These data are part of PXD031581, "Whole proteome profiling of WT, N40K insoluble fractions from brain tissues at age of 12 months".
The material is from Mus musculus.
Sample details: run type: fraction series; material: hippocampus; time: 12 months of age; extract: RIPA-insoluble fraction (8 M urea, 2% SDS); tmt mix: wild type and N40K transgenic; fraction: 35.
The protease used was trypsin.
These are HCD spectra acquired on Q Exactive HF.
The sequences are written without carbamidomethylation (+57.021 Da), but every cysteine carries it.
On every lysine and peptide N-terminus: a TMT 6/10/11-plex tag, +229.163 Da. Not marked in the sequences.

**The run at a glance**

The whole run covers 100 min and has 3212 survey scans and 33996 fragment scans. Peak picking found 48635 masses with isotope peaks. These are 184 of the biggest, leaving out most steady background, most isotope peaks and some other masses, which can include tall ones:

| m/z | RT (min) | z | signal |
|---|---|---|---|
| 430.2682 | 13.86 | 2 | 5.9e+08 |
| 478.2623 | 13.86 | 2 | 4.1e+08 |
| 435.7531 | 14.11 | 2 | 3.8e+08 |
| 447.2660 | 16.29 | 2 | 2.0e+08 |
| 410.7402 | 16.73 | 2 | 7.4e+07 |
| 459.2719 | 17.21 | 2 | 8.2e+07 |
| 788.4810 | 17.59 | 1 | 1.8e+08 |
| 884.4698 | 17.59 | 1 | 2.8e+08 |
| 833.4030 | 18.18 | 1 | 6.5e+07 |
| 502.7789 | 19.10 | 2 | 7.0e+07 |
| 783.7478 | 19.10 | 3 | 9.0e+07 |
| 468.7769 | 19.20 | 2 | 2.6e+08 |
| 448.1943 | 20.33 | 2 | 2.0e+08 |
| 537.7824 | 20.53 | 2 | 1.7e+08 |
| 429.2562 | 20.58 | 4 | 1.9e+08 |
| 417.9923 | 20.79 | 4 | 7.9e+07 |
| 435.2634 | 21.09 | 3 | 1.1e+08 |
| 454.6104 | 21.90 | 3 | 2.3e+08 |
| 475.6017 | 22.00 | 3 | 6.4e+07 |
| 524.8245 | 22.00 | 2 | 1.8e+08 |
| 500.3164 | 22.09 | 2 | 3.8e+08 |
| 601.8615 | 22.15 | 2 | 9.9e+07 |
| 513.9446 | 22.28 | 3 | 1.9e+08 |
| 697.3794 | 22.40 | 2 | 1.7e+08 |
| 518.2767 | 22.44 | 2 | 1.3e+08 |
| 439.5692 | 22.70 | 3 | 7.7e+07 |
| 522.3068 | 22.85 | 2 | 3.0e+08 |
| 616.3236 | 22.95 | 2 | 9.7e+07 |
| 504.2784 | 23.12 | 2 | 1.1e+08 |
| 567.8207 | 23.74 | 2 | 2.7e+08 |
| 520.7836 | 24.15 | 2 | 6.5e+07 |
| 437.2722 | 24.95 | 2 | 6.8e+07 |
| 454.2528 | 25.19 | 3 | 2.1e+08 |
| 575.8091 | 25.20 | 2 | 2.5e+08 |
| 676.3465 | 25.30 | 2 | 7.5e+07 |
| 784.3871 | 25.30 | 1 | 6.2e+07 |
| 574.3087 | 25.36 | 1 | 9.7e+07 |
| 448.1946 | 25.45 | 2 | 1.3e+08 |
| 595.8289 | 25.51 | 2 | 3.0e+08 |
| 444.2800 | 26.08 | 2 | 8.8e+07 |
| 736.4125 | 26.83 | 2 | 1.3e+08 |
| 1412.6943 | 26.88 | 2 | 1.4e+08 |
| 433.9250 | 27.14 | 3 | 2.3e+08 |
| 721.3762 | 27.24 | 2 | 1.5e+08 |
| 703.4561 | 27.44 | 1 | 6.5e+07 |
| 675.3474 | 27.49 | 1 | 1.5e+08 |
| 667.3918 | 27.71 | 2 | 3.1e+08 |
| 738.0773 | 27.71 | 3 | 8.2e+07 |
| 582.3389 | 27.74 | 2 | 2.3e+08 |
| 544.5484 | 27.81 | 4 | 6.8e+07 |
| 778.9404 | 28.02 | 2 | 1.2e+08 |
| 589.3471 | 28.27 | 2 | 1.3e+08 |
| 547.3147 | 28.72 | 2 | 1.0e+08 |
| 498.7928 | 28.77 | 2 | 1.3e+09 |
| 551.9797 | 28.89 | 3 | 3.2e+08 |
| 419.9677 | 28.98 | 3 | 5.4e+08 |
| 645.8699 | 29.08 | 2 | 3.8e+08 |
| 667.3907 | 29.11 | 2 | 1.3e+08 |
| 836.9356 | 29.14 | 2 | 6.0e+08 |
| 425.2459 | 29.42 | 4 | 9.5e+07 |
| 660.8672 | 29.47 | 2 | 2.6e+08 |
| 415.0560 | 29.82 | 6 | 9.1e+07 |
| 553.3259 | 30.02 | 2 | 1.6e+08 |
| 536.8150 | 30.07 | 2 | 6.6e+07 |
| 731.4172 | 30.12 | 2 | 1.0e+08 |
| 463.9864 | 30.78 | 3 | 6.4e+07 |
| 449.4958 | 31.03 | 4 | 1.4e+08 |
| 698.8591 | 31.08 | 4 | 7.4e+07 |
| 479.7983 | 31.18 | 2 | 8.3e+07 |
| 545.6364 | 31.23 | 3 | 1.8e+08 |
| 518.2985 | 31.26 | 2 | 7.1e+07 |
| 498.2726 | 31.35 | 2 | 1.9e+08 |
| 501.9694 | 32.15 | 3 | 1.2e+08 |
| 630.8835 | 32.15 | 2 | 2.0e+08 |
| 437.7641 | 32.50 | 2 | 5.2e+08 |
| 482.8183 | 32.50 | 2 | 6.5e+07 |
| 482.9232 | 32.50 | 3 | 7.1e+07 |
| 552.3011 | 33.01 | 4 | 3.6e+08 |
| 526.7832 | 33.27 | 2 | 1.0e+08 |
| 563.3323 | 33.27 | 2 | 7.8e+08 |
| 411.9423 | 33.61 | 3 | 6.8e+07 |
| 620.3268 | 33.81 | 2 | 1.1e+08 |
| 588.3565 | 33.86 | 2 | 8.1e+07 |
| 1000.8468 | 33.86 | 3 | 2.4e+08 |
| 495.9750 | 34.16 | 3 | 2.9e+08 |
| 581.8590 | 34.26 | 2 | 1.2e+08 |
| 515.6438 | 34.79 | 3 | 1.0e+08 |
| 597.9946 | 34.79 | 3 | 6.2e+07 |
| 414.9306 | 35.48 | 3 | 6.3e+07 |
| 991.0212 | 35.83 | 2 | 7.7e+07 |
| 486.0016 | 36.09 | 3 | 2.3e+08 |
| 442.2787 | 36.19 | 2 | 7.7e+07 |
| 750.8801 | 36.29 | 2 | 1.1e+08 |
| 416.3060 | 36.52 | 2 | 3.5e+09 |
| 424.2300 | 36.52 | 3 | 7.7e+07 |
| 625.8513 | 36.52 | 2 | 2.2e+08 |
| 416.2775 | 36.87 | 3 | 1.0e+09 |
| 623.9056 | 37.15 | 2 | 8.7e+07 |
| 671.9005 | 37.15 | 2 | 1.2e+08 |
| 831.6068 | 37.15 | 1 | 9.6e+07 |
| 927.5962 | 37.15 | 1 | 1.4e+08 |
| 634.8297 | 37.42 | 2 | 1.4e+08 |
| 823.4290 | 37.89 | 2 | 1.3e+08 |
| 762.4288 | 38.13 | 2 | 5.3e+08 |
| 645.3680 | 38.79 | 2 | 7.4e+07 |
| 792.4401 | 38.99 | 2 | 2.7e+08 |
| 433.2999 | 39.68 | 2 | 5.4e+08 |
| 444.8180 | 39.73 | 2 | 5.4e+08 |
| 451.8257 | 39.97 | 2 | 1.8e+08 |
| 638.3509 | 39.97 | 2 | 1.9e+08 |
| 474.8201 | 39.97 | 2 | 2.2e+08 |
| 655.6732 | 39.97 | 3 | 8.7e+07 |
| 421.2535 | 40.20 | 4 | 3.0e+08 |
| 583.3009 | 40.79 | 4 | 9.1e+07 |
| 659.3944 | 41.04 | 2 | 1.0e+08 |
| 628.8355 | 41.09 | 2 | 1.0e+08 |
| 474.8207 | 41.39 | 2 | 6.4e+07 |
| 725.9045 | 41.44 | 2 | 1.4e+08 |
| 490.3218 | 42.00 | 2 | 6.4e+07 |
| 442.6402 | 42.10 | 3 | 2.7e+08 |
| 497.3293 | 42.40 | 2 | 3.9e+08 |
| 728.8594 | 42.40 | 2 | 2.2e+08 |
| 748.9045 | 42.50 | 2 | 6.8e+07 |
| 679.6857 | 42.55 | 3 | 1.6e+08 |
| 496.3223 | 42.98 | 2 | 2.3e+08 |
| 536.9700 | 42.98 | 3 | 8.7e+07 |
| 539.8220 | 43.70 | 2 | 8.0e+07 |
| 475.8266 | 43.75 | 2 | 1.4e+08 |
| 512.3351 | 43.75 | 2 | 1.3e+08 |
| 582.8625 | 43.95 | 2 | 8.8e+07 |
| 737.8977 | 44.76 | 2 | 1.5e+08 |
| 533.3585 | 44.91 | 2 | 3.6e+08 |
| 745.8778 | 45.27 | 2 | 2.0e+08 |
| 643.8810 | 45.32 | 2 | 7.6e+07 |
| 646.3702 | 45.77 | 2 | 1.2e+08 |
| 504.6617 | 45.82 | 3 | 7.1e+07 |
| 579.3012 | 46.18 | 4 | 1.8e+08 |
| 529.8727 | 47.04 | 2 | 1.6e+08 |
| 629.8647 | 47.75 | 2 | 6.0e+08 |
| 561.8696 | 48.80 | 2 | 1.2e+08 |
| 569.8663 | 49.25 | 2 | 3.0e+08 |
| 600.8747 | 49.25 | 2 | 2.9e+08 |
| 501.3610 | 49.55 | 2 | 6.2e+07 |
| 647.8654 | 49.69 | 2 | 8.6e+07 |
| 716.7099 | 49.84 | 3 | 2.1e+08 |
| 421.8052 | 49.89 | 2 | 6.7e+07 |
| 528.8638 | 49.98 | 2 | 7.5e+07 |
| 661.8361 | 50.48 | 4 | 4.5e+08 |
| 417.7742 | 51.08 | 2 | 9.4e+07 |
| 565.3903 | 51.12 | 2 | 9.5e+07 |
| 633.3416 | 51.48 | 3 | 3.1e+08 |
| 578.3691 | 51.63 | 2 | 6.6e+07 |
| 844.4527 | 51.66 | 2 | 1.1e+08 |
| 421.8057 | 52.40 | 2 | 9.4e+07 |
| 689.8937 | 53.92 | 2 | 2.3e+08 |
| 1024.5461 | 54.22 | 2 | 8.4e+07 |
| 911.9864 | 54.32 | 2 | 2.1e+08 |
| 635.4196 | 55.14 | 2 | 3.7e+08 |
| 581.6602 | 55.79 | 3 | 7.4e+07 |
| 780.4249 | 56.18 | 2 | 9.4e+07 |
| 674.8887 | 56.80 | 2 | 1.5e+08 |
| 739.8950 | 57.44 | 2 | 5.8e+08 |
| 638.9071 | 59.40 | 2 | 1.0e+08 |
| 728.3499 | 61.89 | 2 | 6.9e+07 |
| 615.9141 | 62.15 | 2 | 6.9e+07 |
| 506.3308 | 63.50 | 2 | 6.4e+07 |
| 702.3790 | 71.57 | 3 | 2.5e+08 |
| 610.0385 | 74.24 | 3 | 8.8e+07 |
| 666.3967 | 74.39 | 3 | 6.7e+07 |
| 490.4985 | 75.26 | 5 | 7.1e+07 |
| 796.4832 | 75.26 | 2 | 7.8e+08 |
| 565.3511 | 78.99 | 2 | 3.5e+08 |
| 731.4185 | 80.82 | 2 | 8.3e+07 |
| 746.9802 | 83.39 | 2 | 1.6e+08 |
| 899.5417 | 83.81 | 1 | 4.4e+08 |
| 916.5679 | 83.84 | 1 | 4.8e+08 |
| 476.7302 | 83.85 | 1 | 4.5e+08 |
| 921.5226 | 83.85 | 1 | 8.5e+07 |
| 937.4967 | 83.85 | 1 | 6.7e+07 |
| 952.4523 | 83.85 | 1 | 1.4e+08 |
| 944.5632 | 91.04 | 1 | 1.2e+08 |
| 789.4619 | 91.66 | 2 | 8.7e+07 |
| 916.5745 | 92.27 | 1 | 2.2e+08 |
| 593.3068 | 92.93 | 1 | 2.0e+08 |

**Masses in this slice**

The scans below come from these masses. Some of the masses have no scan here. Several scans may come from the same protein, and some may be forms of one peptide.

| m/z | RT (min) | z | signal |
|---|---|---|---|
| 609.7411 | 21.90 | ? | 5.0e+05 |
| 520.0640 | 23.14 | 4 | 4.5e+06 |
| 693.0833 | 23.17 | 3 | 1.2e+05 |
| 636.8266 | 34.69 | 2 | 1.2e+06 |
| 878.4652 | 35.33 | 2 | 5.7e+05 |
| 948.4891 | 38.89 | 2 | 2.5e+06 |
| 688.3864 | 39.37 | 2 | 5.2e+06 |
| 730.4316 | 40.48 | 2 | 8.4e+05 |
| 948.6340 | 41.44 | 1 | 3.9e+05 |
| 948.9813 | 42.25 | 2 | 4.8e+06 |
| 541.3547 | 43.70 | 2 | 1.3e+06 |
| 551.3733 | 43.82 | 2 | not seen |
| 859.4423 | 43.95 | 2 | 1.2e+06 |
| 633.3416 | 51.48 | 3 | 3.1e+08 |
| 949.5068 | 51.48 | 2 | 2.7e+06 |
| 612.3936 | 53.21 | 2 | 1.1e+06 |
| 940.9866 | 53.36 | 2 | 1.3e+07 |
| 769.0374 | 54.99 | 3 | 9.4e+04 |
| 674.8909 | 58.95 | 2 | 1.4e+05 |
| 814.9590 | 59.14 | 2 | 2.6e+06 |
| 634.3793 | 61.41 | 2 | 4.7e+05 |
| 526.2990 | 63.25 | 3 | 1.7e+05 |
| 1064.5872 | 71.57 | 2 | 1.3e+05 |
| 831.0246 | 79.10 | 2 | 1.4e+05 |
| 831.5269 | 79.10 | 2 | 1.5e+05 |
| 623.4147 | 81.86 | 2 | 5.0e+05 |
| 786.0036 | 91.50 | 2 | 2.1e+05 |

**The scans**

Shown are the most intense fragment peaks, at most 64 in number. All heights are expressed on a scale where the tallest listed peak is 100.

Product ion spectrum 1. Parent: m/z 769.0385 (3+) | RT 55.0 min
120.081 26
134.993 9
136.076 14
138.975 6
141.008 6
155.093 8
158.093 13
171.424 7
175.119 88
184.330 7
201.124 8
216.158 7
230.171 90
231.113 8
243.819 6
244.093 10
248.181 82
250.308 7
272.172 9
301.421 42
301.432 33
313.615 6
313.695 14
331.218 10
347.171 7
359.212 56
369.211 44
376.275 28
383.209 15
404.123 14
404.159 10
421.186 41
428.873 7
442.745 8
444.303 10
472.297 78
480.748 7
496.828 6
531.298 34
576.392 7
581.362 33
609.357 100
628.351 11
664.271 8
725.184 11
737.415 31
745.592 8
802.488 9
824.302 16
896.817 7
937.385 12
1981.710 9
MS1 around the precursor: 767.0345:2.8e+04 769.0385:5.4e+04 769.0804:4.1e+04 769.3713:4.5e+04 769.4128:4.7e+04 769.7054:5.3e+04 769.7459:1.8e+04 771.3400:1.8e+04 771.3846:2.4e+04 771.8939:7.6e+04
Labelled peaks:
- y(1) +R, 175.12
- y(3) +MD, 421.19
- y(5) +QD, 664.27
- y(6) +C, 824.30
- y(7) +I, 937.39
- b(1) +E, 359.21
- b(2) +L, 472.30
- b(3) +H, 609.36
- b(4) +Q, 737.42
- b(4)²⁺, 369.21
- b(5)²⁺ +F, 442.75
- y(1)-NH3, 158.09
- y(3)-NH3, 404.16
- a(1), 331.22
- a(2), 444.30
- a(3), 581.36
- internal QD, 244.09
- internal QFA, 347.17
- internal CQD, 404.12
- imm. F, 120.08
- whole tag, 230.17
Peptide call: ELHQFAQDGLICQDMDR
Assignment confidence: almost certain, 99%
Apparently also in the isolation window: ATEPHMLETYTPEVTK/3 at m/z 769.08, with y(1) 376.28, b(3) 531.30, y(3) 576.39, b(4) 628.35, y(5) 802.49

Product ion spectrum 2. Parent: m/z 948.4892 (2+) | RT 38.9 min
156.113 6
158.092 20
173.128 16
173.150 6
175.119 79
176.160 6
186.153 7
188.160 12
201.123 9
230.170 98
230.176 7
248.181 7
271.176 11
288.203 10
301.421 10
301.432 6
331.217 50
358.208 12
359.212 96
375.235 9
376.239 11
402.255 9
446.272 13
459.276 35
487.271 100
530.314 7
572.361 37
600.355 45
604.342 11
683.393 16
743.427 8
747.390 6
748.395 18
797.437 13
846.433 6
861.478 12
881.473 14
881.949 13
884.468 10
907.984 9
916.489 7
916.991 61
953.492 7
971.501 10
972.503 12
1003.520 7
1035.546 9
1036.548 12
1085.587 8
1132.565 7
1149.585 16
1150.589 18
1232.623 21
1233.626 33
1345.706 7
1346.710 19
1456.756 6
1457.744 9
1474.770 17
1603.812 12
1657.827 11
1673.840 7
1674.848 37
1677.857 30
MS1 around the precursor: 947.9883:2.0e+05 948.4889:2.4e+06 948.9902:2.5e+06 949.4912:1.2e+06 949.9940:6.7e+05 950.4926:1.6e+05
Labelled peaks:
- y(1) +R, 175.12
- y(2) +L, 288.20
- y(3) +S, 375.24
- y(4) +A, 446.27
- y(6) +GT, 604.34
- y(8) +GS, 748.40
- y(9) +L, 861.48
- y(11) +SS, 1035.55
- y(12) +N, 1149.59
- b(1) +E, 359.21
- b(2) +Q, 487.27
- b(3) +L, 600.36
- b(4) +M(ox), 747.39
- y(1)-NH3, 158.09
- y(2)-NH3, 271.18
- y(3)-NH3, 358.21
- y(12)-NH3, 1132.57
- y(13)-CH4SO, 1232.62
- y(14)-CH4SO, 1345.71
- b(4)-CH4SO, 683.39
- b(5)-CH4SO, 797.44
- b(6)-CH4SO, 884.47
- b(7)-CH4SO, 971.50
- b(13)-CH4SO, 1457.74
- a(1), 331.22
- a(2), 459.28
- a(3), 572.36
- precursor-CH4SO²⁺, 916.49
- internal SL-CO, 173.13
- internal SL, 201.12
- whole tag, 230.17
- b(7)-CH4SO 13C, 972.50
- y(12) 13C, 1150.59
Peptide call: EQLM(ox)NSSLGSGTASLR
Assignment confidence: almost certain, 99%

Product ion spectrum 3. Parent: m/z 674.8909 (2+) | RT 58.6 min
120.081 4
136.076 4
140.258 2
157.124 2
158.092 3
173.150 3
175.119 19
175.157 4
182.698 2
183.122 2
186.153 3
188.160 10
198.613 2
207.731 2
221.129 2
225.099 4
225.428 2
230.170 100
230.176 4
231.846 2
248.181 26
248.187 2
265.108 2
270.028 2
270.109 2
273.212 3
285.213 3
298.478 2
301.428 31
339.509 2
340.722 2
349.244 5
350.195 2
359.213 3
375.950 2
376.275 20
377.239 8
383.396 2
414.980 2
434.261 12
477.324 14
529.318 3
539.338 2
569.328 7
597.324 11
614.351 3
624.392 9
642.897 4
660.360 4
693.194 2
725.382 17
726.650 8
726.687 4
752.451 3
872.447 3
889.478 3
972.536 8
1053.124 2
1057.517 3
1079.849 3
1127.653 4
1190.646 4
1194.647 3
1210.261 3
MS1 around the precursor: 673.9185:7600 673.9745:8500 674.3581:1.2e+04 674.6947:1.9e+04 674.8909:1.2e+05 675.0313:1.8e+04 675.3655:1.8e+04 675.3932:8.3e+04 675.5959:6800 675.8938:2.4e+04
Labelled peaks:
- y(1) +K, 376.28
- y(2) +T, 477.32
- y(3) +F, 624.39
- y(4) +Q, 752.45
- y(6) +GY, 972.54
- b(1) +F, 377.24
- b(2) +G, 434.26
- b(3) +Y, 597.32
- b(4) +Q, 725.38
- b(5) +F, 872.45
- a(1), 349.24
- a(3), 569.33
- imm. F, 120.08
- imm. Y, 136.08
- whole tag, 230.17
Peptide call: FGYQFTK
Assignment confidence: almost certain, 99%

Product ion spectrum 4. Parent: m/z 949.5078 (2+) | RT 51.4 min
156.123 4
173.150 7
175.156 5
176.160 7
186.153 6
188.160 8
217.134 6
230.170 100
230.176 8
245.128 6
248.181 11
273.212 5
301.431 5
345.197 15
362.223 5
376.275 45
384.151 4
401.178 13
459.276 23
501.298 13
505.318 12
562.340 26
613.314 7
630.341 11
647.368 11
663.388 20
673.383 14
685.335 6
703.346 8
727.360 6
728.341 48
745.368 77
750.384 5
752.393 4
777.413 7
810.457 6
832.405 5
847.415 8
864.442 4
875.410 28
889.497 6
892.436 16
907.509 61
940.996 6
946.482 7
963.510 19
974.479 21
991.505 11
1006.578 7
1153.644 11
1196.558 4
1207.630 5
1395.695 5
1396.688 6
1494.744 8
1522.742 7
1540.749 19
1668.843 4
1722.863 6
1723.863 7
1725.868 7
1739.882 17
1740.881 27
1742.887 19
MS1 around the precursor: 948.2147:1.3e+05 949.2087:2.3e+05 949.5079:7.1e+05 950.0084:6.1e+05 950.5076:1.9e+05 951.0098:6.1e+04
Labelled peaks:
- y(1) +K, 376.28
- y(2) +E, 505.32
- y(3) +G, 562.34
- y(4) +T, 663.39
- y(5) +F, 810.46
- y(6) +P, 907.51
- y(7) +V, 1006.58
- y(8) +F, 1153.64
- y(11)²⁺ +RED, 777.41
- b(1) +D, 345.20
- b(2) +R, 501.30
- b(3) +E, 630.34
- b(4) +D, 745.37
- b(5) +F, 892.44
- b(6) +V, 991.51
- b(11), 1522.74
- y(6)-H2O, 889.50
- b(3)-NH3, 613.31
- b(4)-H2O, 727.36
- b(4)-NH3, 728.34
- b(5)-NH3, 875.41
- b(6)-NH3, 974.48
- a(5), 864.44
- a(6), 963.51
- a(11), 1494.74
- precursor-NH3²⁺, 941.00
- internal PF-CO, 217.13
- internal PF, 245.13
- internal RED, 401.18
- whole tag, 230.17
Peptide call: DREDFVPFTGEK
Assignment confidence: almost certain, 99%

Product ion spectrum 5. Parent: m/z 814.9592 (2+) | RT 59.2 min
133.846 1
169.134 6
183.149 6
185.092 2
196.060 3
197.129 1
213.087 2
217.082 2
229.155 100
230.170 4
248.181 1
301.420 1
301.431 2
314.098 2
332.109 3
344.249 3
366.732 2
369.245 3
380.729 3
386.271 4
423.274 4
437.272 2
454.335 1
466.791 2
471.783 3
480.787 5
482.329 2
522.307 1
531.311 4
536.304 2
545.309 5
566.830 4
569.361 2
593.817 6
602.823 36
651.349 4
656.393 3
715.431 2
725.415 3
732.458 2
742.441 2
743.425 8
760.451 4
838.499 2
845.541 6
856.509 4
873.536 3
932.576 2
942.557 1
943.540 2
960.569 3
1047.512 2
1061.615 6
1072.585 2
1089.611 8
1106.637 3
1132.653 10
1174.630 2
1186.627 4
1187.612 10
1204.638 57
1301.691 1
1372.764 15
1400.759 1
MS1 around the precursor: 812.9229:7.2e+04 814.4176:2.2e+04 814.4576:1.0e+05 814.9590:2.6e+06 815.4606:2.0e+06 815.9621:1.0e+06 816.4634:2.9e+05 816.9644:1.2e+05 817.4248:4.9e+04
Labelled peaks:
- y(2) +PI, 229.16
- b(1) +R, 386.27
- b(5), 760.45
- b(6) +I, 873.54
- b(6)²⁺, 437.27
- b(7) +S, 960.57
- b(7)²⁺, 480.79
- b(8) +E, 1089.61
- b(8)²⁺, 545.31
- b(9) +D, 1204.64
- b(9)²⁺, 602.82
- b(10) +P, 1301.69
- b(10)²⁺, 651.35
- b(11) +V, 1400.76
- b(2)-NH3, 482.33
- b(3)-NH3, 569.36
- b(4)-NH3, 656.39
- b(5)-H2O, 742.44
- b(5)-NH3, 743.43
- b(6)-NH3, 856.51
- b(7)-H2O, 942.56
- b(7)-NH3, 943.54
- b(7)-H2O²⁺, 471.78
- b(8)-NH3, 1072.59
- b(8)-H2O²⁺, 536.30
- b(9)-H2O, 1186.63
- b(9)-NH3, 1187.61
- b(9)-H2O²⁺, 593.82
- a(5), 732.46
- a(6), 845.54
- a(7), 932.58
- a(8), 1061.62
- a(11), 1372.76
- internal PV-CO, 169.13
- internal DP-CO, 185.09
- internal PV, 197.13
- internal DP, 213.09
- internal SE, 217.08
- internal SED-H2O, 314.10
- internal SED, 332.11
- whole tag, 230.17
Peptide call: RISSSISEDPVPI
Assignment confidence: almost certain, 99%

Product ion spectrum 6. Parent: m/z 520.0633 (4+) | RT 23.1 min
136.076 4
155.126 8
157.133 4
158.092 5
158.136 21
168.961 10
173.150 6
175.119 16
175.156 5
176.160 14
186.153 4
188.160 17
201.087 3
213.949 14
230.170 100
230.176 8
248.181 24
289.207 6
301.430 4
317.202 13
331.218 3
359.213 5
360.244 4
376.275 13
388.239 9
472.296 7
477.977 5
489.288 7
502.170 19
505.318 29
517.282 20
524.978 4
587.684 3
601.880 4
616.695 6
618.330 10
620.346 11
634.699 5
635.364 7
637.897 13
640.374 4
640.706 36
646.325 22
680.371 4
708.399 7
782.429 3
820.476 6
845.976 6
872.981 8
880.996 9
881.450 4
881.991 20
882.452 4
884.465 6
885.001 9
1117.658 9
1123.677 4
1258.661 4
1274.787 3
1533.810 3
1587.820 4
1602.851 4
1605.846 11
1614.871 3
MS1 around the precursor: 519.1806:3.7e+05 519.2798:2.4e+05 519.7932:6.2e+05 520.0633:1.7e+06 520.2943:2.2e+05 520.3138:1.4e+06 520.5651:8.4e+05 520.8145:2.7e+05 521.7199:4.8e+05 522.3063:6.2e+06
Labelled peaks:
- y(1) +K, 376.28
- y(2) +E, 505.32
- y(3) +D, 620.35
- y(6)³⁺ +PKK, 477.98
- y(9)³⁺ +AEE, 587.68
- b(1) +S, 317.20
- b(2) +A, 388.24
- b(3) +E, 517.28
- b(4) +E, 646.33
- b(8)³⁺, 524.98
- a(1), 289.21
- a(2), 360.24
- a(3), 489.29
- a(4), 618.33
- whole tag, 230.17
Peptide call: SAEEPKKDEK
Assignment confidence: almost certain, 99%

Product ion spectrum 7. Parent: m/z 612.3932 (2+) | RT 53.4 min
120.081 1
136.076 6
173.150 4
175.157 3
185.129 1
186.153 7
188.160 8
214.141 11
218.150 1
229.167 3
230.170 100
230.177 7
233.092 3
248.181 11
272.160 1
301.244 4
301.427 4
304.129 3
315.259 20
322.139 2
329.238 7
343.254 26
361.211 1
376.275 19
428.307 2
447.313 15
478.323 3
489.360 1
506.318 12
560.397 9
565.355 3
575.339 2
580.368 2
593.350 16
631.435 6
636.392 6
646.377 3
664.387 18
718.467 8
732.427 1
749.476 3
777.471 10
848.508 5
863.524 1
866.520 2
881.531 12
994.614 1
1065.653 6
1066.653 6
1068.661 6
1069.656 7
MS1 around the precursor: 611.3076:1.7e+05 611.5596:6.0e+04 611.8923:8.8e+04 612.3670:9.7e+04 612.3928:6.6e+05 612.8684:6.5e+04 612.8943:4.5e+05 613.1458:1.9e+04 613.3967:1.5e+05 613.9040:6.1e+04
Labelled peaks:
- y(1) +K, 376.28
- y(2) +A, 447.31
- y(3) +L, 560.40
- y(4) +A, 631.44
- y(5) +S, 718.47
- y(6) +Y, 881.53
- b(1) +L, 343.25
- b(2) +Y, 506.32
- b(3) +S, 593.35
- b(4) +A, 664.39
- b(5) +L, 777.47
- b(6) +A, 848.51
- y(6)-H2O, 863.52
- b(3)-H2O, 575.34
- b(4)-H2O, 646.38
- a(1), 315.26
- a(2), 478.32
- a(3), 565.36
- a(4), 636.39
- a(5), 749.48
- internal AL, 185.13
- internal SAL, 272.16
- internal YSA-H2O, 304.13
- internal YSA, 322.14
- imm. Y, 136.08
- whole tag, 230.17
Peptide call: LYSALAK
Assignment confidence: almost certain, 99%

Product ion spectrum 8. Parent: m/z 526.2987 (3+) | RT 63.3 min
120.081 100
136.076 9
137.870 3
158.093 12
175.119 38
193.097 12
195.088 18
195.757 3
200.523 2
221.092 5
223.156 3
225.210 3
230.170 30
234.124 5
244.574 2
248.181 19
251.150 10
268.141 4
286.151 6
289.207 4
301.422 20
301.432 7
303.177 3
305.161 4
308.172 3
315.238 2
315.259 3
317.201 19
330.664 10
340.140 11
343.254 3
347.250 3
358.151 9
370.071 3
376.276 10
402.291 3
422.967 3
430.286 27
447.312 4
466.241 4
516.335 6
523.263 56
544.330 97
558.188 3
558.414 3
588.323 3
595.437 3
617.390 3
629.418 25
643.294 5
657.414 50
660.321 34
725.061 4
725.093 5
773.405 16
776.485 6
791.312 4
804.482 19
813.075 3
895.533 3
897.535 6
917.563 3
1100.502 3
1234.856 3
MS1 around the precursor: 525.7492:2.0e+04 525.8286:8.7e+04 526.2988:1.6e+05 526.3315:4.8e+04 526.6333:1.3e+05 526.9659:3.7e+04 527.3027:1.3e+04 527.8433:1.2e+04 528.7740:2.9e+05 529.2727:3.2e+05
Labelled peaks:
- y(1) +R, 175.12
- y(2) +Q, 303.18
- y(3) +Y, 466.24
- y(4) +G, 523.26
- y(5) +H, 660.32
- y(5)²⁺, 330.66
- y(6) +L, 773.41
- b(1) +S, 317.20
- b(2) +I, 430.29
- b(3) +N, 544.33
- b(4) +L, 657.41
- b(5) +F, 804.48
- b(6) +L, 917.56
- y(1)-NH3, 158.09
- y(2)-NH3, 286.15
- y(5)-NH3, 643.29
- a(1), 289.21
- a(2), 402.29
- a(3), 516.34
- a(4), 629.42
- a(5), 776.49
- internal GY-CO, 193.10
- internal HG, 195.09
- internal GY, 221.09
- internal LH-CO, 223.16
- internal LH, 251.15
- internal LHG, 308.17
- internal HGY, 358.15
- imm. F, 120.08
- imm. Y, 136.08
- whole tag, 230.17
Peptide call: SINLFLHGYQR
Assignment confidence: almost certain, 99%

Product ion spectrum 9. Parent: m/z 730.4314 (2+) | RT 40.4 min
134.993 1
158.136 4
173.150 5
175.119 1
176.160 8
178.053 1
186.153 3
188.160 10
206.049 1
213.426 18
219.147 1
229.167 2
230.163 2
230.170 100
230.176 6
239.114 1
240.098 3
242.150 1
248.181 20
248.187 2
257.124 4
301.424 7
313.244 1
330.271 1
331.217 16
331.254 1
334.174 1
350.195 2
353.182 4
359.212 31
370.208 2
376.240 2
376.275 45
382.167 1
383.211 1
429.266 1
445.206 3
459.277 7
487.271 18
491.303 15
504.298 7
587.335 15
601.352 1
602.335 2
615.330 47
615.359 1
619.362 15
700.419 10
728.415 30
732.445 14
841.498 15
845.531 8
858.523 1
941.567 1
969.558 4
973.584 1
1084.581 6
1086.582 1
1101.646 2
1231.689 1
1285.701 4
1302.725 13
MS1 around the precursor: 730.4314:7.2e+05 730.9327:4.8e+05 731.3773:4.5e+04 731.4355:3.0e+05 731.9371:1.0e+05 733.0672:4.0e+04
Labelled peaks:
- y(1) +K, 376.28
- y(2) +D, 491.30
- y(3) +Q, 619.36
- y(4) +L, 732.45
- y(5) +L, 845.53
- y(6) +Q, 973.58
- y(7) +Q, 1101.65
- b(1) +E, 359.21
- b(2) +Q, 487.27
- b(3) +Q, 615.33
- b(4) +L, 728.42
- b(5) +L, 841.50
- b(6) +Q, 969.56
- b(7) +D, 1084.58
- y(3)-H2O, 601.35
- y(3)-NH3, 602.34
- a(1), 331.22
- a(2), 459.28
- a(3), 587.34
- a(4), 700.42
- a(6), 941.57
- internal QL, 242.15
- internal QQ, 257.12
- internal QQL, 370.21
- whole tag, 230.17
Peptide call: EQQLLQDK
Assignment confidence: almost certain, 99%

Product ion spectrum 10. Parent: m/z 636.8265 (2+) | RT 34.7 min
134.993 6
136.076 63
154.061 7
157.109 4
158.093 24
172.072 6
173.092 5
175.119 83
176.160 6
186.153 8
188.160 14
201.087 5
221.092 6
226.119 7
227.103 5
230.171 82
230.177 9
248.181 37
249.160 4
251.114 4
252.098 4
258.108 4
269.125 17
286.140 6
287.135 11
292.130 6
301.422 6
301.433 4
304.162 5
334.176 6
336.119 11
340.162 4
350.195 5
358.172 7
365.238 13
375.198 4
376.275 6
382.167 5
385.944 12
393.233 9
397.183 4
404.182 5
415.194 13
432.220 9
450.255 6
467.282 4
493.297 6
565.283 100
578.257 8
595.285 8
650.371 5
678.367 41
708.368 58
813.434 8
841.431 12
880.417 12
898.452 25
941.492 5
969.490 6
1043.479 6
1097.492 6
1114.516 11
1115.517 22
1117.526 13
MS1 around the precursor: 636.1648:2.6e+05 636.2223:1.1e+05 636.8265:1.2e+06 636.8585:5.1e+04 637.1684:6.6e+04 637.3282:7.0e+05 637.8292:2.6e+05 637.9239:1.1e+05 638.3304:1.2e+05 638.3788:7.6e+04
Labelled peaks:
- y(1) +R, 175.12
- y(2) +E, 304.16
- y(3) +A, 375.20
- y(4) +G, 432.22
- y(5) +Y, 595.29
- y(6) +L, 708.37
- y(8) +GD, 880.42
- b(1) +Y, 393.23
- b(2) +G, 450.26
- b(3) +D, 565.28
- b(4) +L, 678.37
- b(5) +Y, 841.43
- b(6) +G, 898.45
- b(7) +A, 969.49
- y(1)-H2O, 157.11
- y(1)-NH3, 158.09
- y(2)-NH3, 287.14
- y(3)-NH3, 358.17
- y(4)-NH3, 415.19
- y(5)-NH3, 578.26
- a(1), 365.24
- a(4), 650.37
- a(5), 813.43
- a(7), 941.49
- internal AE-CO, 173.09
- internal AE, 201.09
- internal YG, 221.09
- internal GAE, 258.11
- internal GDL, 286.14
- internal YGA, 292.13
- internal LYG, 334.18
- imm. Y, 136.08
- whole tag, 230.17
Peptide call: YGDLYGAER
Assignment confidence: almost certain, 99%

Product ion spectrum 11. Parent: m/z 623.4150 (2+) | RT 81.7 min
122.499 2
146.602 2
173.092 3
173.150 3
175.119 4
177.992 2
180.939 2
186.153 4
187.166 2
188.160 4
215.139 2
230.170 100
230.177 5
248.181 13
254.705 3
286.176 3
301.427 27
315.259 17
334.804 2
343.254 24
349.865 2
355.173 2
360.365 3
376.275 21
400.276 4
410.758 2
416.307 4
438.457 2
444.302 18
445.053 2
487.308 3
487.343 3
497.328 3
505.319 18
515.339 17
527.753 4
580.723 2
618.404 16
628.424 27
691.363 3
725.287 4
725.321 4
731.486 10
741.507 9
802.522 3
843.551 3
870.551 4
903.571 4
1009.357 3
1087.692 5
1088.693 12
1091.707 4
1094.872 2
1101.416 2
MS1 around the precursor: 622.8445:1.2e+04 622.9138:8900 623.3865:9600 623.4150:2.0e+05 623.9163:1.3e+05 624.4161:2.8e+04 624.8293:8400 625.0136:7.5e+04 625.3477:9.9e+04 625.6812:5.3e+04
Labelled peaks:
- y(1) +K, 376.28
- y(2) +E, 505.32
- y(3) +L, 618.40
- y(4) +L, 731.49
- y(5) +A, 802.52
- y(6) +T, 903.57
- b(1) +L, 343.25
- b(2) +T, 444.30
- b(3) +A, 515.34
- b(4) +L, 628.42
- b(5) +L, 741.51
- b(6) +E, 870.55
- y(2)-H2O, 487.31
- b(3)-H2O, 497.33
- a(1), 315.26
- a(2), 416.31
- a(3), 487.34
- internal TA, 173.09
- internal TAL, 286.18
- whole tag, 230.17
Peptide call: LTALLEK
Assignment confidence: almost certain, 99%

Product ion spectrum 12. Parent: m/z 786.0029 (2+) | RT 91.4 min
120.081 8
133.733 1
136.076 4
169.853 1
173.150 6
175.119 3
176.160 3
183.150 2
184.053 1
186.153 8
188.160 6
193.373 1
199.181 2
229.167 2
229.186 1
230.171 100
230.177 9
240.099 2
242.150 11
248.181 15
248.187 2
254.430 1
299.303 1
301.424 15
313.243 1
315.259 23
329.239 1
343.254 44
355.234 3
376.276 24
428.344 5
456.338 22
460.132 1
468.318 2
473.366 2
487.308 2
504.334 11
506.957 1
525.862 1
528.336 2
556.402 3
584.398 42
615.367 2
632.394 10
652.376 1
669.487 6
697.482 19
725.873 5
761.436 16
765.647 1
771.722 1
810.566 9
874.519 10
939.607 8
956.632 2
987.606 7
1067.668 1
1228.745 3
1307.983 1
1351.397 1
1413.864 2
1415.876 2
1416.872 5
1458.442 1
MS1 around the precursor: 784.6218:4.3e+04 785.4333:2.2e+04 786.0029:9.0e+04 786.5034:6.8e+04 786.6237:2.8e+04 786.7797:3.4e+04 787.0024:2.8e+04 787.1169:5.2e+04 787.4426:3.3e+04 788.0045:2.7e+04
Labelled peaks:
- y(1) +K, 376.28
- y(2) +Q, 504.33
- y(3) +Q, 632.39
- y(4) +E, 761.44
- y(5) +I, 874.52
- y(6) +L, 987.61
- y(8) +LQ, 1228.75
- b(1) +L, 343.25
- b(2) +L, 456.34
- b(3) +Q, 584.40
- b(4) +L, 697.48
- b(5) +I, 810.57
- b(6) +E, 939.61
- b(7) +Q, 1067.67
- y(2)-NH3, 487.31
- y(3)-NH3, 615.37
- a(1), 315.26
- a(2), 428.34
- a(3), 556.40
- a(4), 669.49
- internal LQ, 242.15
- internal LQL, 355.23
- internal LQLI, 468.32
- whole tag, 230.17
Peptide call: LLQLIEQQK
Assignment confidence: almost certain, 99%

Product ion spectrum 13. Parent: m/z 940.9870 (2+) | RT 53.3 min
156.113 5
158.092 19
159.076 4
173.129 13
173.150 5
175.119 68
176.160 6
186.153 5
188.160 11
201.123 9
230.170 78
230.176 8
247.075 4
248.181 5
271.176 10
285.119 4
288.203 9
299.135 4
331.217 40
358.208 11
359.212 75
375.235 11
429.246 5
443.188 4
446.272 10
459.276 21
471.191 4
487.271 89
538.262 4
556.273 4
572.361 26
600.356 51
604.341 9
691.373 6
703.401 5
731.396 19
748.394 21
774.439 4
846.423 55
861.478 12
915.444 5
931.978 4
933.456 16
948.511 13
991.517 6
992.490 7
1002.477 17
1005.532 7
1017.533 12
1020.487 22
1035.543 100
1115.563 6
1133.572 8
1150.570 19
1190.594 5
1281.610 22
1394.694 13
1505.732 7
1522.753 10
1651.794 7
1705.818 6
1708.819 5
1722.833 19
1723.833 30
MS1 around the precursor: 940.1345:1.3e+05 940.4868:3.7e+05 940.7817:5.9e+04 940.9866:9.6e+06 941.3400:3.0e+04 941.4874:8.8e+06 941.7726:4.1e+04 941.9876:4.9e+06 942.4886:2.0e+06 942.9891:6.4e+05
Relative to scan 2, this peptide measures about 15.00 Da lighter. The peaks in common include that scan's y(1), y(2), y(3), y(4), y(6), y(8), y(9) and y(11).
Labelled peaks:
- y(1) +R, 175.12
- y(2) +L, 288.20
- y(3) +S, 375.24
- y(4) +A, 446.27
- y(6) +GT, 604.34
- y(7) +S, 691.37
- y(8) +G, 748.39
- y(9) +L, 861.48
- y(10) +S, 948.51
- y(11) +S, 1035.54
- y(12) +N(deam), 1150.57
- y(13) +M, 1281.61
- y(14) +L, 1394.69
- y(15) +Q, 1522.75
- b(1) +E, 359.21
- b(2) +Q, 487.27
- b(3) +L, 600.36
- b(4) +M, 731.40
- b(5) +N(deam), 846.42
- b(6) +S, 933.46
- b(7) +S, 1020.49
- b(8) +L, 1133.57
- b(9) +G, 1190.59
- y(1)-NH3, 158.09
- y(2)-NH3, 271.18
- y(3)-NH3, 358.21
- y(4)-NH3, 429.25
- y(11)-H2O, 1017.53
- y(15)-NH3, 1505.73
- b(6)-H2O, 915.44
- b(7)-H2O, 1002.48
- b(8)-H2O, 1115.56
- a(1), 331.22
- a(2), 459.28
- a(3), 572.36
- a(4), 703.40
- a(7), 992.49
- precursor-H2O²⁺, 931.98
- internal GT, 159.08
- internal SL-CO, 173.13
- internal SL, 201.12
- internal MN(deam), 247.08
- whole tag, 230.17
Peptide call: EQLMN(deam)SSLGSGTASLR
Assignment confidence: almost certain, 99%

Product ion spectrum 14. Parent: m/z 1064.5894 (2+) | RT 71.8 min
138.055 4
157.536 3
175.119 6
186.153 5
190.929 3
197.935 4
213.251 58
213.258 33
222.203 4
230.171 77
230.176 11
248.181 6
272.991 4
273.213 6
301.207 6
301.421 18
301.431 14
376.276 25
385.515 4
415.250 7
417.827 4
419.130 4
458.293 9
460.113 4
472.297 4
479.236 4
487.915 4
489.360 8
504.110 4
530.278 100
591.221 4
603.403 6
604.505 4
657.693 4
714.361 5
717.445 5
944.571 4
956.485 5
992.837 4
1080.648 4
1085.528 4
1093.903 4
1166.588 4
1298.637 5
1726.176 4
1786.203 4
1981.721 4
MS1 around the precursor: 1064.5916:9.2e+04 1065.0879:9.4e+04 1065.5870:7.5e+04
Labelled peaks:
- y(1) +K, 376.28
- y(2) +I, 489.36
- y(3) +N, 603.40
- y(4) +N, 717.45
- y(6) +NL, 944.57
- b(1) +A, 301.21
- b(2) +N, 415.25
- b(3) +D, 530.28
- b(5) +PS, 714.36
- b(7) +LQ(deam), 956.49
- b(8) +E, 1085.53
- b(10) +VN, 1298.64
- b(9)-H2O, 1166.59
- a(1), 273.21
- whole tag, 230.17
Peptide call: ANDPSLQ(deam)EVNLNNIK
Assignment confidence: almost certain, 98%

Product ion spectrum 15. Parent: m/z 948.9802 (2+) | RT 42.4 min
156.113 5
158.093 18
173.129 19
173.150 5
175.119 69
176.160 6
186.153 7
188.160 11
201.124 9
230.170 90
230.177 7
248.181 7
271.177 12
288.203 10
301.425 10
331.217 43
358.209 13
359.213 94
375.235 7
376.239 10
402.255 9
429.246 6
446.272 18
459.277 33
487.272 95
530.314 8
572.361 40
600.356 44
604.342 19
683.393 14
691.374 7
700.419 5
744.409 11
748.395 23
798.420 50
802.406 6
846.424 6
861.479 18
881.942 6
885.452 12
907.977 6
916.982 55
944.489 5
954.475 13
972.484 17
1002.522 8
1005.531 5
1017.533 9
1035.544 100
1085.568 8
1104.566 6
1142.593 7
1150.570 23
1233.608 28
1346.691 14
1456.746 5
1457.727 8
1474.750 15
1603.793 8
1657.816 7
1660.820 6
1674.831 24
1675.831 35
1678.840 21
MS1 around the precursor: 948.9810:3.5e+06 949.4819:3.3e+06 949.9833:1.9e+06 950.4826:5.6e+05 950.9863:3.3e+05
Relative to scan 2, this peptide measures about 0.98 Da heavier. The peaks in common include scan 2's y(1), y(2), y(3), y(4), y(6), y(8), y(9) and y(11). Shifted by that mass: scan 2's y(12) to 1150.57.
Labelled peaks:
- y(1) +R, 175.12
- y(2) +L, 288.20
- y(3) +S, 375.24
- y(4) +A, 446.27
- y(6) +GT, 604.34
- y(7) +S, 691.37
- y(8) +G, 748.40
- y(9) +L, 861.48
- y(11) +SS, 1035.54
- y(12) +N(deam), 1150.57
- b(1) +E, 359.21
- b(2) +Q, 487.27
- b(3) +L, 600.36
- y(1)-NH3, 158.09
- y(2)-NH3, 271.18
- y(3)-NH3, 358.21
- y(4)-NH3, 429.25
- y(11)-H2O, 1017.53
- y(13)-CH4SO, 1233.61
- y(14)-CH4SO, 1346.69
- y(15)-CH4SO, 1474.75
- b(4)-CH4SO, 683.39
- b(5)-CH4SO, 798.42
- b(6)-CH4SO, 885.45
- b(7)-CH4SO, 972.48
- b(8)-CH4SO, 1085.57
- b(9)-CH4SO, 1142.59
- a(1), 331.22
- a(2), 459.28
- a(3), 572.36
- precursor-CH4SO²⁺, 916.98
- internal SL-CO, 173.13
- internal SL, 201.12
- whole tag, 230.17
Peptide call: EQLM(ox)N(deam)SSLGSGTASLR
Assignment confidence: almost certain, 99%

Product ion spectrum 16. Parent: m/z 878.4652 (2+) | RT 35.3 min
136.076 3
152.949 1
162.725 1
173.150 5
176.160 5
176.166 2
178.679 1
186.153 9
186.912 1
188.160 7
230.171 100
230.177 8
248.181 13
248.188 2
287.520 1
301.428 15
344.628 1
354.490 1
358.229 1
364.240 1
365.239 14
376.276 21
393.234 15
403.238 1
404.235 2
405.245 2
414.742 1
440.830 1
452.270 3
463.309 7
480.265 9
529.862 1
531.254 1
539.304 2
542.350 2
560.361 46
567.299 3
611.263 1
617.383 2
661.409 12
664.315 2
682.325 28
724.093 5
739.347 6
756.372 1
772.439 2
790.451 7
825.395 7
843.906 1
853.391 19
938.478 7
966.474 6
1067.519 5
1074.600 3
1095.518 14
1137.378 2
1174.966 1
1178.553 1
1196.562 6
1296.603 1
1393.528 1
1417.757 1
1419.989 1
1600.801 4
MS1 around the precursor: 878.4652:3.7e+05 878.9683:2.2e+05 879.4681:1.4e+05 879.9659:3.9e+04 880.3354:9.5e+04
Labelled peaks:
- y(1) +K, 376.28
- y(2) +S, 463.31
- y(3) +P, 560.36
- y(4) +T, 661.41
- y(5) +E, 790.45
- y(6)²⁺ +L, 452.27
- y(8) +GN, 1074.60
- b(1) +Y, 393.23
- b(2) +S, 480.27
- b(3) +S, 567.30
- b(4) +N(deam), 682.33
- b(5) +G, 739.35
- b(6) +N, 853.39
- b(7) +L, 966.47
- b(8) +E, 1095.52
- b(9) +T, 1196.56
- y(3)-H2O, 542.35
- y(5)-H2O, 772.44
- b(4)-H2O, 664.32
- b(9)-H2O, 1178.55
- a(1), 365.24
- a(3), 539.30
- a(6), 825.40
- a(7), 938.48
- a(8), 1067.52
- imm. Y, 136.08
- whole tag, 230.17
Peptide call: YSSN(deam)GNLETPSK
Assignment confidence: almost certain, 99%

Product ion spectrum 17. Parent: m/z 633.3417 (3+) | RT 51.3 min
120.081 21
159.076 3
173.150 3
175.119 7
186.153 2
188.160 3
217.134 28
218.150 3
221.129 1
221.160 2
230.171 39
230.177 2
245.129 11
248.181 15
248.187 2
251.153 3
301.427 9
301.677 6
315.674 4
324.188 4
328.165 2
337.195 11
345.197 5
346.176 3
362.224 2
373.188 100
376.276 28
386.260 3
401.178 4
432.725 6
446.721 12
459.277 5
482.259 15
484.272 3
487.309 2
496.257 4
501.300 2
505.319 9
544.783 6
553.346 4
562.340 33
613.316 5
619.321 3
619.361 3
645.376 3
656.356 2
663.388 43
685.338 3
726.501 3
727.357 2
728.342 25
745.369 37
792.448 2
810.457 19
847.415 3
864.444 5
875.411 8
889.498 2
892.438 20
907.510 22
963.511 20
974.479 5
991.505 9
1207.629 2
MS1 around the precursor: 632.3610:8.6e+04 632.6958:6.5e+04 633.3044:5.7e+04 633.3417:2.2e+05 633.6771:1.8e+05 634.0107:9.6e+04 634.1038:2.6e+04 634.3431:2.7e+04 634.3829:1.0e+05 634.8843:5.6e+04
Same neutral mass as scan 4, in a different charge state and at about the same time. Recurring here: scan 4's b(5), b(6), y(1), y(2), y(3), y(4), y(5) and y(6).
Labelled peaks:
- y(1) +K, 376.28
- y(2) +E, 505.32
- y(3) +G, 562.34
- y(4) +T, 663.39
- y(5) +F, 810.46
- y(6) +P, 907.51
- b(1) +D, 345.20
- b(2) +R, 501.30
- b(2)²⁺, 251.15
- b(3)²⁺ +E, 315.67
- b(4) +D, 745.37
- b(4)²⁺, 373.19
- b(5) +F, 892.44
- b(5)²⁺, 446.72
- b(6) +V, 991.51
- b(6)²⁺, 496.26
- b(7)²⁺ +P, 544.78
- y(2)-H2O, 487.31
- y(4)-H2O, 645.38
- y(5)-H2O, 792.45
- y(6)-H2O, 889.50
- b(2)-NH3, 484.27
- b(3)-NH3, 613.32
- b(4)-H2O, 727.36
- b(4)-NH3, 728.34
- b(5)-NH3, 875.41
- b(6)-NH3, 974.48
- a(5), 864.44
- a(6), 963.51
- internal TG, 159.08
- internal PF-CO, 217.13
- internal PF, 245.13
- internal PFT-H2O, 328.17
- internal PFT, 346.18
- internal RED, 401.18
- imm. F, 120.08
- whole tag, 230.17
Peptide call: DREDFVPFTGEK
Assignment confidence: almost certain, 99%

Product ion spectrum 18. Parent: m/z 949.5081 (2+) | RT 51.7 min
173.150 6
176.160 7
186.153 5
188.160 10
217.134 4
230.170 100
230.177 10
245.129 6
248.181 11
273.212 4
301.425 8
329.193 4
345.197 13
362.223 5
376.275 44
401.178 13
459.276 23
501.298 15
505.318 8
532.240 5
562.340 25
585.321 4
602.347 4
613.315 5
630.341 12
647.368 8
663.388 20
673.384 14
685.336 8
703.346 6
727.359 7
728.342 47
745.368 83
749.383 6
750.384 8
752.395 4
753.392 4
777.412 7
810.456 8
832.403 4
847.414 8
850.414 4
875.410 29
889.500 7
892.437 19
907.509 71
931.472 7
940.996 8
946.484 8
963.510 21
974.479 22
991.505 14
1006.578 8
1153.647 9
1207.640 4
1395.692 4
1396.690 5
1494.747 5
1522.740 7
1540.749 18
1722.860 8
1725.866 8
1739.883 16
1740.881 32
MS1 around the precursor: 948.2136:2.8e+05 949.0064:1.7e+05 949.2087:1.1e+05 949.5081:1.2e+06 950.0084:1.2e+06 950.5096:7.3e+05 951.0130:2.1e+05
The same precursor as scan 4 and at about the same time. The peaks in common include that scan's y(2), y(3), y(4), y(5), y(6), y(7), y(8) and y(11)²⁺.
Labelled peaks:
- y(1) +K, 376.28
- y(2) +E, 505.32
- y(3) +G, 562.34
- y(4) +T, 663.39
- y(5) +F, 810.46
- y(6) +P, 907.51
- y(7) +V, 1006.58
- y(8) +F, 1153.65
- y(11)²⁺ +RED, 777.41
- b(1) +D, 345.20
- b(2) +R, 501.30
- b(3) +E, 630.34
- b(4) +D, 745.37
- b(5) +F, 892.44
- b(6) +V, 991.51
- b(11), 1522.74
- y(6)-H2O, 889.50
- b(3)-NH3, 613.32
- b(4)-H2O, 727.36
- b(4)-NH3, 728.34
- b(5)-NH3, 875.41
- b(6)-NH3, 974.48
- a(3), 602.35
- a(6), 963.51
- a(11), 1494.75
- precursor-NH3²⁺, 941.00
- internal PF-CO, 217.13
- internal PF, 245.13
- internal RED, 401.18
- internal PFTGE, 532.24
- whole tag, 230.17
Peptide call: DREDFVPFTGEK
Assignment confidence: almost certain, 99%

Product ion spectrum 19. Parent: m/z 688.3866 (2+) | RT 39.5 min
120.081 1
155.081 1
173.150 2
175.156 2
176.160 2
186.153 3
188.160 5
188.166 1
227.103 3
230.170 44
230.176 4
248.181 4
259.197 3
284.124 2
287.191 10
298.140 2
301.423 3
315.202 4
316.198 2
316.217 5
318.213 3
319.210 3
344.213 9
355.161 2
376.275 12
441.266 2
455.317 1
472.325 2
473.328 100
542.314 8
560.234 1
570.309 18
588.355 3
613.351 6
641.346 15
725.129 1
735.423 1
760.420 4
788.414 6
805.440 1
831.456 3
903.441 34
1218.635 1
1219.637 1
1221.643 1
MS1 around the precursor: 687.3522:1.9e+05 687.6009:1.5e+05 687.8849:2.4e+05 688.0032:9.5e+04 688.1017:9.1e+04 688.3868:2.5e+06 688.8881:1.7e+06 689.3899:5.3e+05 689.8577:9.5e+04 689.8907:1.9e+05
Labelled peaks:
- y(1) +K, 376.28
- y(2) +P, 473.33
- y(3) +D, 588.36
- y(4) +F, 735.42
- b(1) +G, 287.19
- b(2) +G, 344.21
- b(3) +P, 441.27
- b(4) +E, 570.31
- b(5) +A, 641.35
- b(6) +F, 788.41
- b(7) +D, 903.44
- y(2)-H2O, 455.32
- a(1), 259.20
- a(2), 316.22
- a(4), 542.31
- a(5), 613.35
- a(6), 760.42
- internal GP, 155.08
- internal PE, 227.10
- internal GPE, 284.12
- internal PEA, 298.14
- internal GPEA, 355.16
- internal PEAFD, 560.23
- imm. F, 120.08
- whole tag, 230.17
Peptide call: GGPEAFDPK
Assignment confidence: almost certain, 99%

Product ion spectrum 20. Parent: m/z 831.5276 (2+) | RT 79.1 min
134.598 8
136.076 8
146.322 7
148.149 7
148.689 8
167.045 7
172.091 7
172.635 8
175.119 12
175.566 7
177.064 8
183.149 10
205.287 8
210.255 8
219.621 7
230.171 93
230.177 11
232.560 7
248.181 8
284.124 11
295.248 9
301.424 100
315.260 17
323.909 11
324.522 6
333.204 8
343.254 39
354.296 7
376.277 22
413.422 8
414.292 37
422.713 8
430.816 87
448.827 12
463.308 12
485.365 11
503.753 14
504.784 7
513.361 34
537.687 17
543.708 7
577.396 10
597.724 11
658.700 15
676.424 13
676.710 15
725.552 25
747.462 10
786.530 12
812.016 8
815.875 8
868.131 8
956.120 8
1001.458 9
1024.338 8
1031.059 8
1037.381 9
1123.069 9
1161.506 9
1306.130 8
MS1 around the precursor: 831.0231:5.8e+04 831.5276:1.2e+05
Labelled peaks:
- y(1) +K, 376.28
- y(2) +S, 463.31
- y(5) +PII, 786.53
- b(1) +I, 343.25
- b(2) +A, 414.29
- b(3) +V, 513.36
- b(4) +Y, 676.42
- b(5) +A, 747.46
- a(1), 315.26
- a(3), 485.37
- imm. Y, 136.08
- whole tag, 230.17
Peptide call: IAVYAQPIISK at M+1
Assignment confidence: almost certain, 99%

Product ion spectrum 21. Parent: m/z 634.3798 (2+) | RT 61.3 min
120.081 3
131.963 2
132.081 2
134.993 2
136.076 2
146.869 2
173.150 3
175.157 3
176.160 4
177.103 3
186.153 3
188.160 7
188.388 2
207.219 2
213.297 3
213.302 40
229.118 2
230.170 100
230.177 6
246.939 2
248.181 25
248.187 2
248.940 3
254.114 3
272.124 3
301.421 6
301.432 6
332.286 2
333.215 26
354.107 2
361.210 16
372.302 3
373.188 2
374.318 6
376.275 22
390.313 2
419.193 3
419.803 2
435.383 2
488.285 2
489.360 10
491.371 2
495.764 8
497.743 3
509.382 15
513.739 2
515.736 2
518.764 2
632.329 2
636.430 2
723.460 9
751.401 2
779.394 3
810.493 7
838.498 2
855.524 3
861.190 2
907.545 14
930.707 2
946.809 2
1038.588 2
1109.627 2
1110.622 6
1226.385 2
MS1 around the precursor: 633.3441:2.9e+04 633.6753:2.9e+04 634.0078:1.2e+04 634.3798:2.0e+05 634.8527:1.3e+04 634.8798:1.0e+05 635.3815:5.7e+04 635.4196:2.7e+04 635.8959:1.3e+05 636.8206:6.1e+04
Labelled peaks:
- y(1) +K, 376.28
- y(2) +L, 489.36
- y(3) +F, 636.43
- y(4) +S, 723.46
- y(5) +S, 810.49
- y(6) +P, 907.55
- b(1) +M, 361.21
- b(4) +PSS, 632.33
- b(5) +F, 779.39
- a(1), 333.22
- a(5), 751.40
- internal PSS-H2O, 254.11
- internal PSS, 272.12
- internal PSSF, 419.19
- imm. F, 120.08
- whole tag, 230.17
Peptide call: MPSSFLK
Assignment confidence: highly likely, 95%

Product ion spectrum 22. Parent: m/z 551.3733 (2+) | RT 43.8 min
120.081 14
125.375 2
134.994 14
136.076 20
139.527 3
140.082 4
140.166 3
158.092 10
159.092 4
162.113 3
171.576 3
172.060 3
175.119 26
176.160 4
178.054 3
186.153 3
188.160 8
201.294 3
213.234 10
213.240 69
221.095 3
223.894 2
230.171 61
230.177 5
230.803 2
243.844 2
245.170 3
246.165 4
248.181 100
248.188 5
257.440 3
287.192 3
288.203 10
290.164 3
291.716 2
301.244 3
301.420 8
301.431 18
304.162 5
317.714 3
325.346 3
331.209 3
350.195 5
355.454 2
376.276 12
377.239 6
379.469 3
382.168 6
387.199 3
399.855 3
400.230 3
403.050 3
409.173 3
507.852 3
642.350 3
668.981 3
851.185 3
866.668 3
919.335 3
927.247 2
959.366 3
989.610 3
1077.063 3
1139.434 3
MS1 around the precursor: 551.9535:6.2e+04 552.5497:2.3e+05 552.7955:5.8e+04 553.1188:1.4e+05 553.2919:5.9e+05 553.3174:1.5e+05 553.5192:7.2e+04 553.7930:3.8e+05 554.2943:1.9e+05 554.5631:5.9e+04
Labelled peaks: none made
Peptide call: no peptide assigned

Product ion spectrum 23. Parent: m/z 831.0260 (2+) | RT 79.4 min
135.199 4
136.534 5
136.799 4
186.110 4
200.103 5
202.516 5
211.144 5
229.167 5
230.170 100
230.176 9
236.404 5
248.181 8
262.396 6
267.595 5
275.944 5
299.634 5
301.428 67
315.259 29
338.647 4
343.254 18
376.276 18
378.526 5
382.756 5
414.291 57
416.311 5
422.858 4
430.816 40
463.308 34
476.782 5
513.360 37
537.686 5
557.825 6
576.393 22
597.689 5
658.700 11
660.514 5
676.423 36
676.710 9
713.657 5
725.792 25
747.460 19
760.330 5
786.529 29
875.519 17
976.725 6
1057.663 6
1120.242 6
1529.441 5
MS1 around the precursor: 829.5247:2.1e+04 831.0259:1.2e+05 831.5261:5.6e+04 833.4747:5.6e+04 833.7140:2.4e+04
Labelled peaks:
- y(1) +K, 376.28
- y(2) +S, 463.31
- y(3) +I, 576.39
- y(5) +PI, 786.53
- b(1) +I, 343.25
- b(2) +A, 414.29
- b(3) +V, 513.36
- b(4) +Y, 676.42
- b(5) +A, 747.46
- b(6) +Q, 875.52
- a(1), 315.26
- internal AQ, 200.10
- internal PI, 211.14
- whole tag, 230.17
Peptide call: IAVYAQPIISK
Assignment confidence: almost certain, 99%

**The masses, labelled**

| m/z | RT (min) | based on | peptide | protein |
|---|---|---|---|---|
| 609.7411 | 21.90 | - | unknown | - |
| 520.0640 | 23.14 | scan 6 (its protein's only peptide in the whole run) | SAEEPKKDEK | Hp1bp3 (rests on one peptide) |
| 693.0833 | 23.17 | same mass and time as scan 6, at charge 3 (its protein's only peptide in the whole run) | SAEEPKKDEK | Hp1bp3 (rests on one peptide) |
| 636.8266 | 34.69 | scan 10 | YGDLYGAER | Ryr3 |
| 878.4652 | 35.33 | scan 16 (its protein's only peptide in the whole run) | YSSN(deam)GNLETPSK | Ocln (rests on one peptide) |
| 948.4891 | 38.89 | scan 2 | EQLM(ox)NSSLGSGTASLR | Dlg4 |
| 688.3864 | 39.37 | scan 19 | GGPEAFDPK | Exoc5 |
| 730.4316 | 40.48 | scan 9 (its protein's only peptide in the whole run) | EQQLLQDK | Pnisr (rests on one peptide) |
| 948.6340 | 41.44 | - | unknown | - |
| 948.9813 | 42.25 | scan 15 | EQLM(ox)N(deam)SSLGSGTASLR | Dlg4 |
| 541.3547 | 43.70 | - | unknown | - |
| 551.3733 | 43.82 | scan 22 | unknown | - |
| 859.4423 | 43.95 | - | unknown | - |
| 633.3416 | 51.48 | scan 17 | DREDFVPFTGEK | Tmod2 |
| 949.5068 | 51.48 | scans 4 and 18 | DREDFVPFTGEK | Tmod2 |
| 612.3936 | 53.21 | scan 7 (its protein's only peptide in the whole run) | LYSALAK | Noct (rests on one peptide) |
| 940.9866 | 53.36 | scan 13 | EQLMN(deam)SSLGSGTASLR | Dlg4 |
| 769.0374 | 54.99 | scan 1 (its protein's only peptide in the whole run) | ELHQFAQDGLICQDMDR | Nup188 (rests on one peptide) |
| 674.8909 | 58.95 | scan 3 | FGYQFTK | Tmod2 |
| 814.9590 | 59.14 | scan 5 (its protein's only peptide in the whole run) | RISSSISEDPVPI | Vip (rests on one peptide) |
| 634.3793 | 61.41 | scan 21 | MPSSFLK | Ryr3 |
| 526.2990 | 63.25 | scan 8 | SINLFLHGYQR | Ryr3 |
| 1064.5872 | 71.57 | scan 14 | ANDPSLQ(deam)EVNLNNIK | Tmod2 |
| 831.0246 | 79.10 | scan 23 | IAVYAQPIISK | Ryr3 |
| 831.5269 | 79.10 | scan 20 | IAVYAQPIISK at M+1 | Ryr3 |
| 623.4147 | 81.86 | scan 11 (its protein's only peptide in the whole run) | LTALLEK | Dlc1 (rests on one peptide) |
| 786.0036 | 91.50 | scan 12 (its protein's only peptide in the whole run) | LLQLIEQQK | Spice1 (rests on one peptide) |

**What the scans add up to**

- Scans 3, 4, 14, 17 and 18: 3 peptides of Tropomodulin-2 (Tmod2, Q9JKK7). These scans cover residues 82-93, 194-208 and 317-323 of its 351 residues.
- Scans 8, 10, 20, 21 and 23: 4 peptides of Ryanodine receptor 3 (Ryr3, A2AGL3). These scans cover residues 1503-1509, 3193-3203, 3497-3507 and 4555-4563 of its 4863 residues.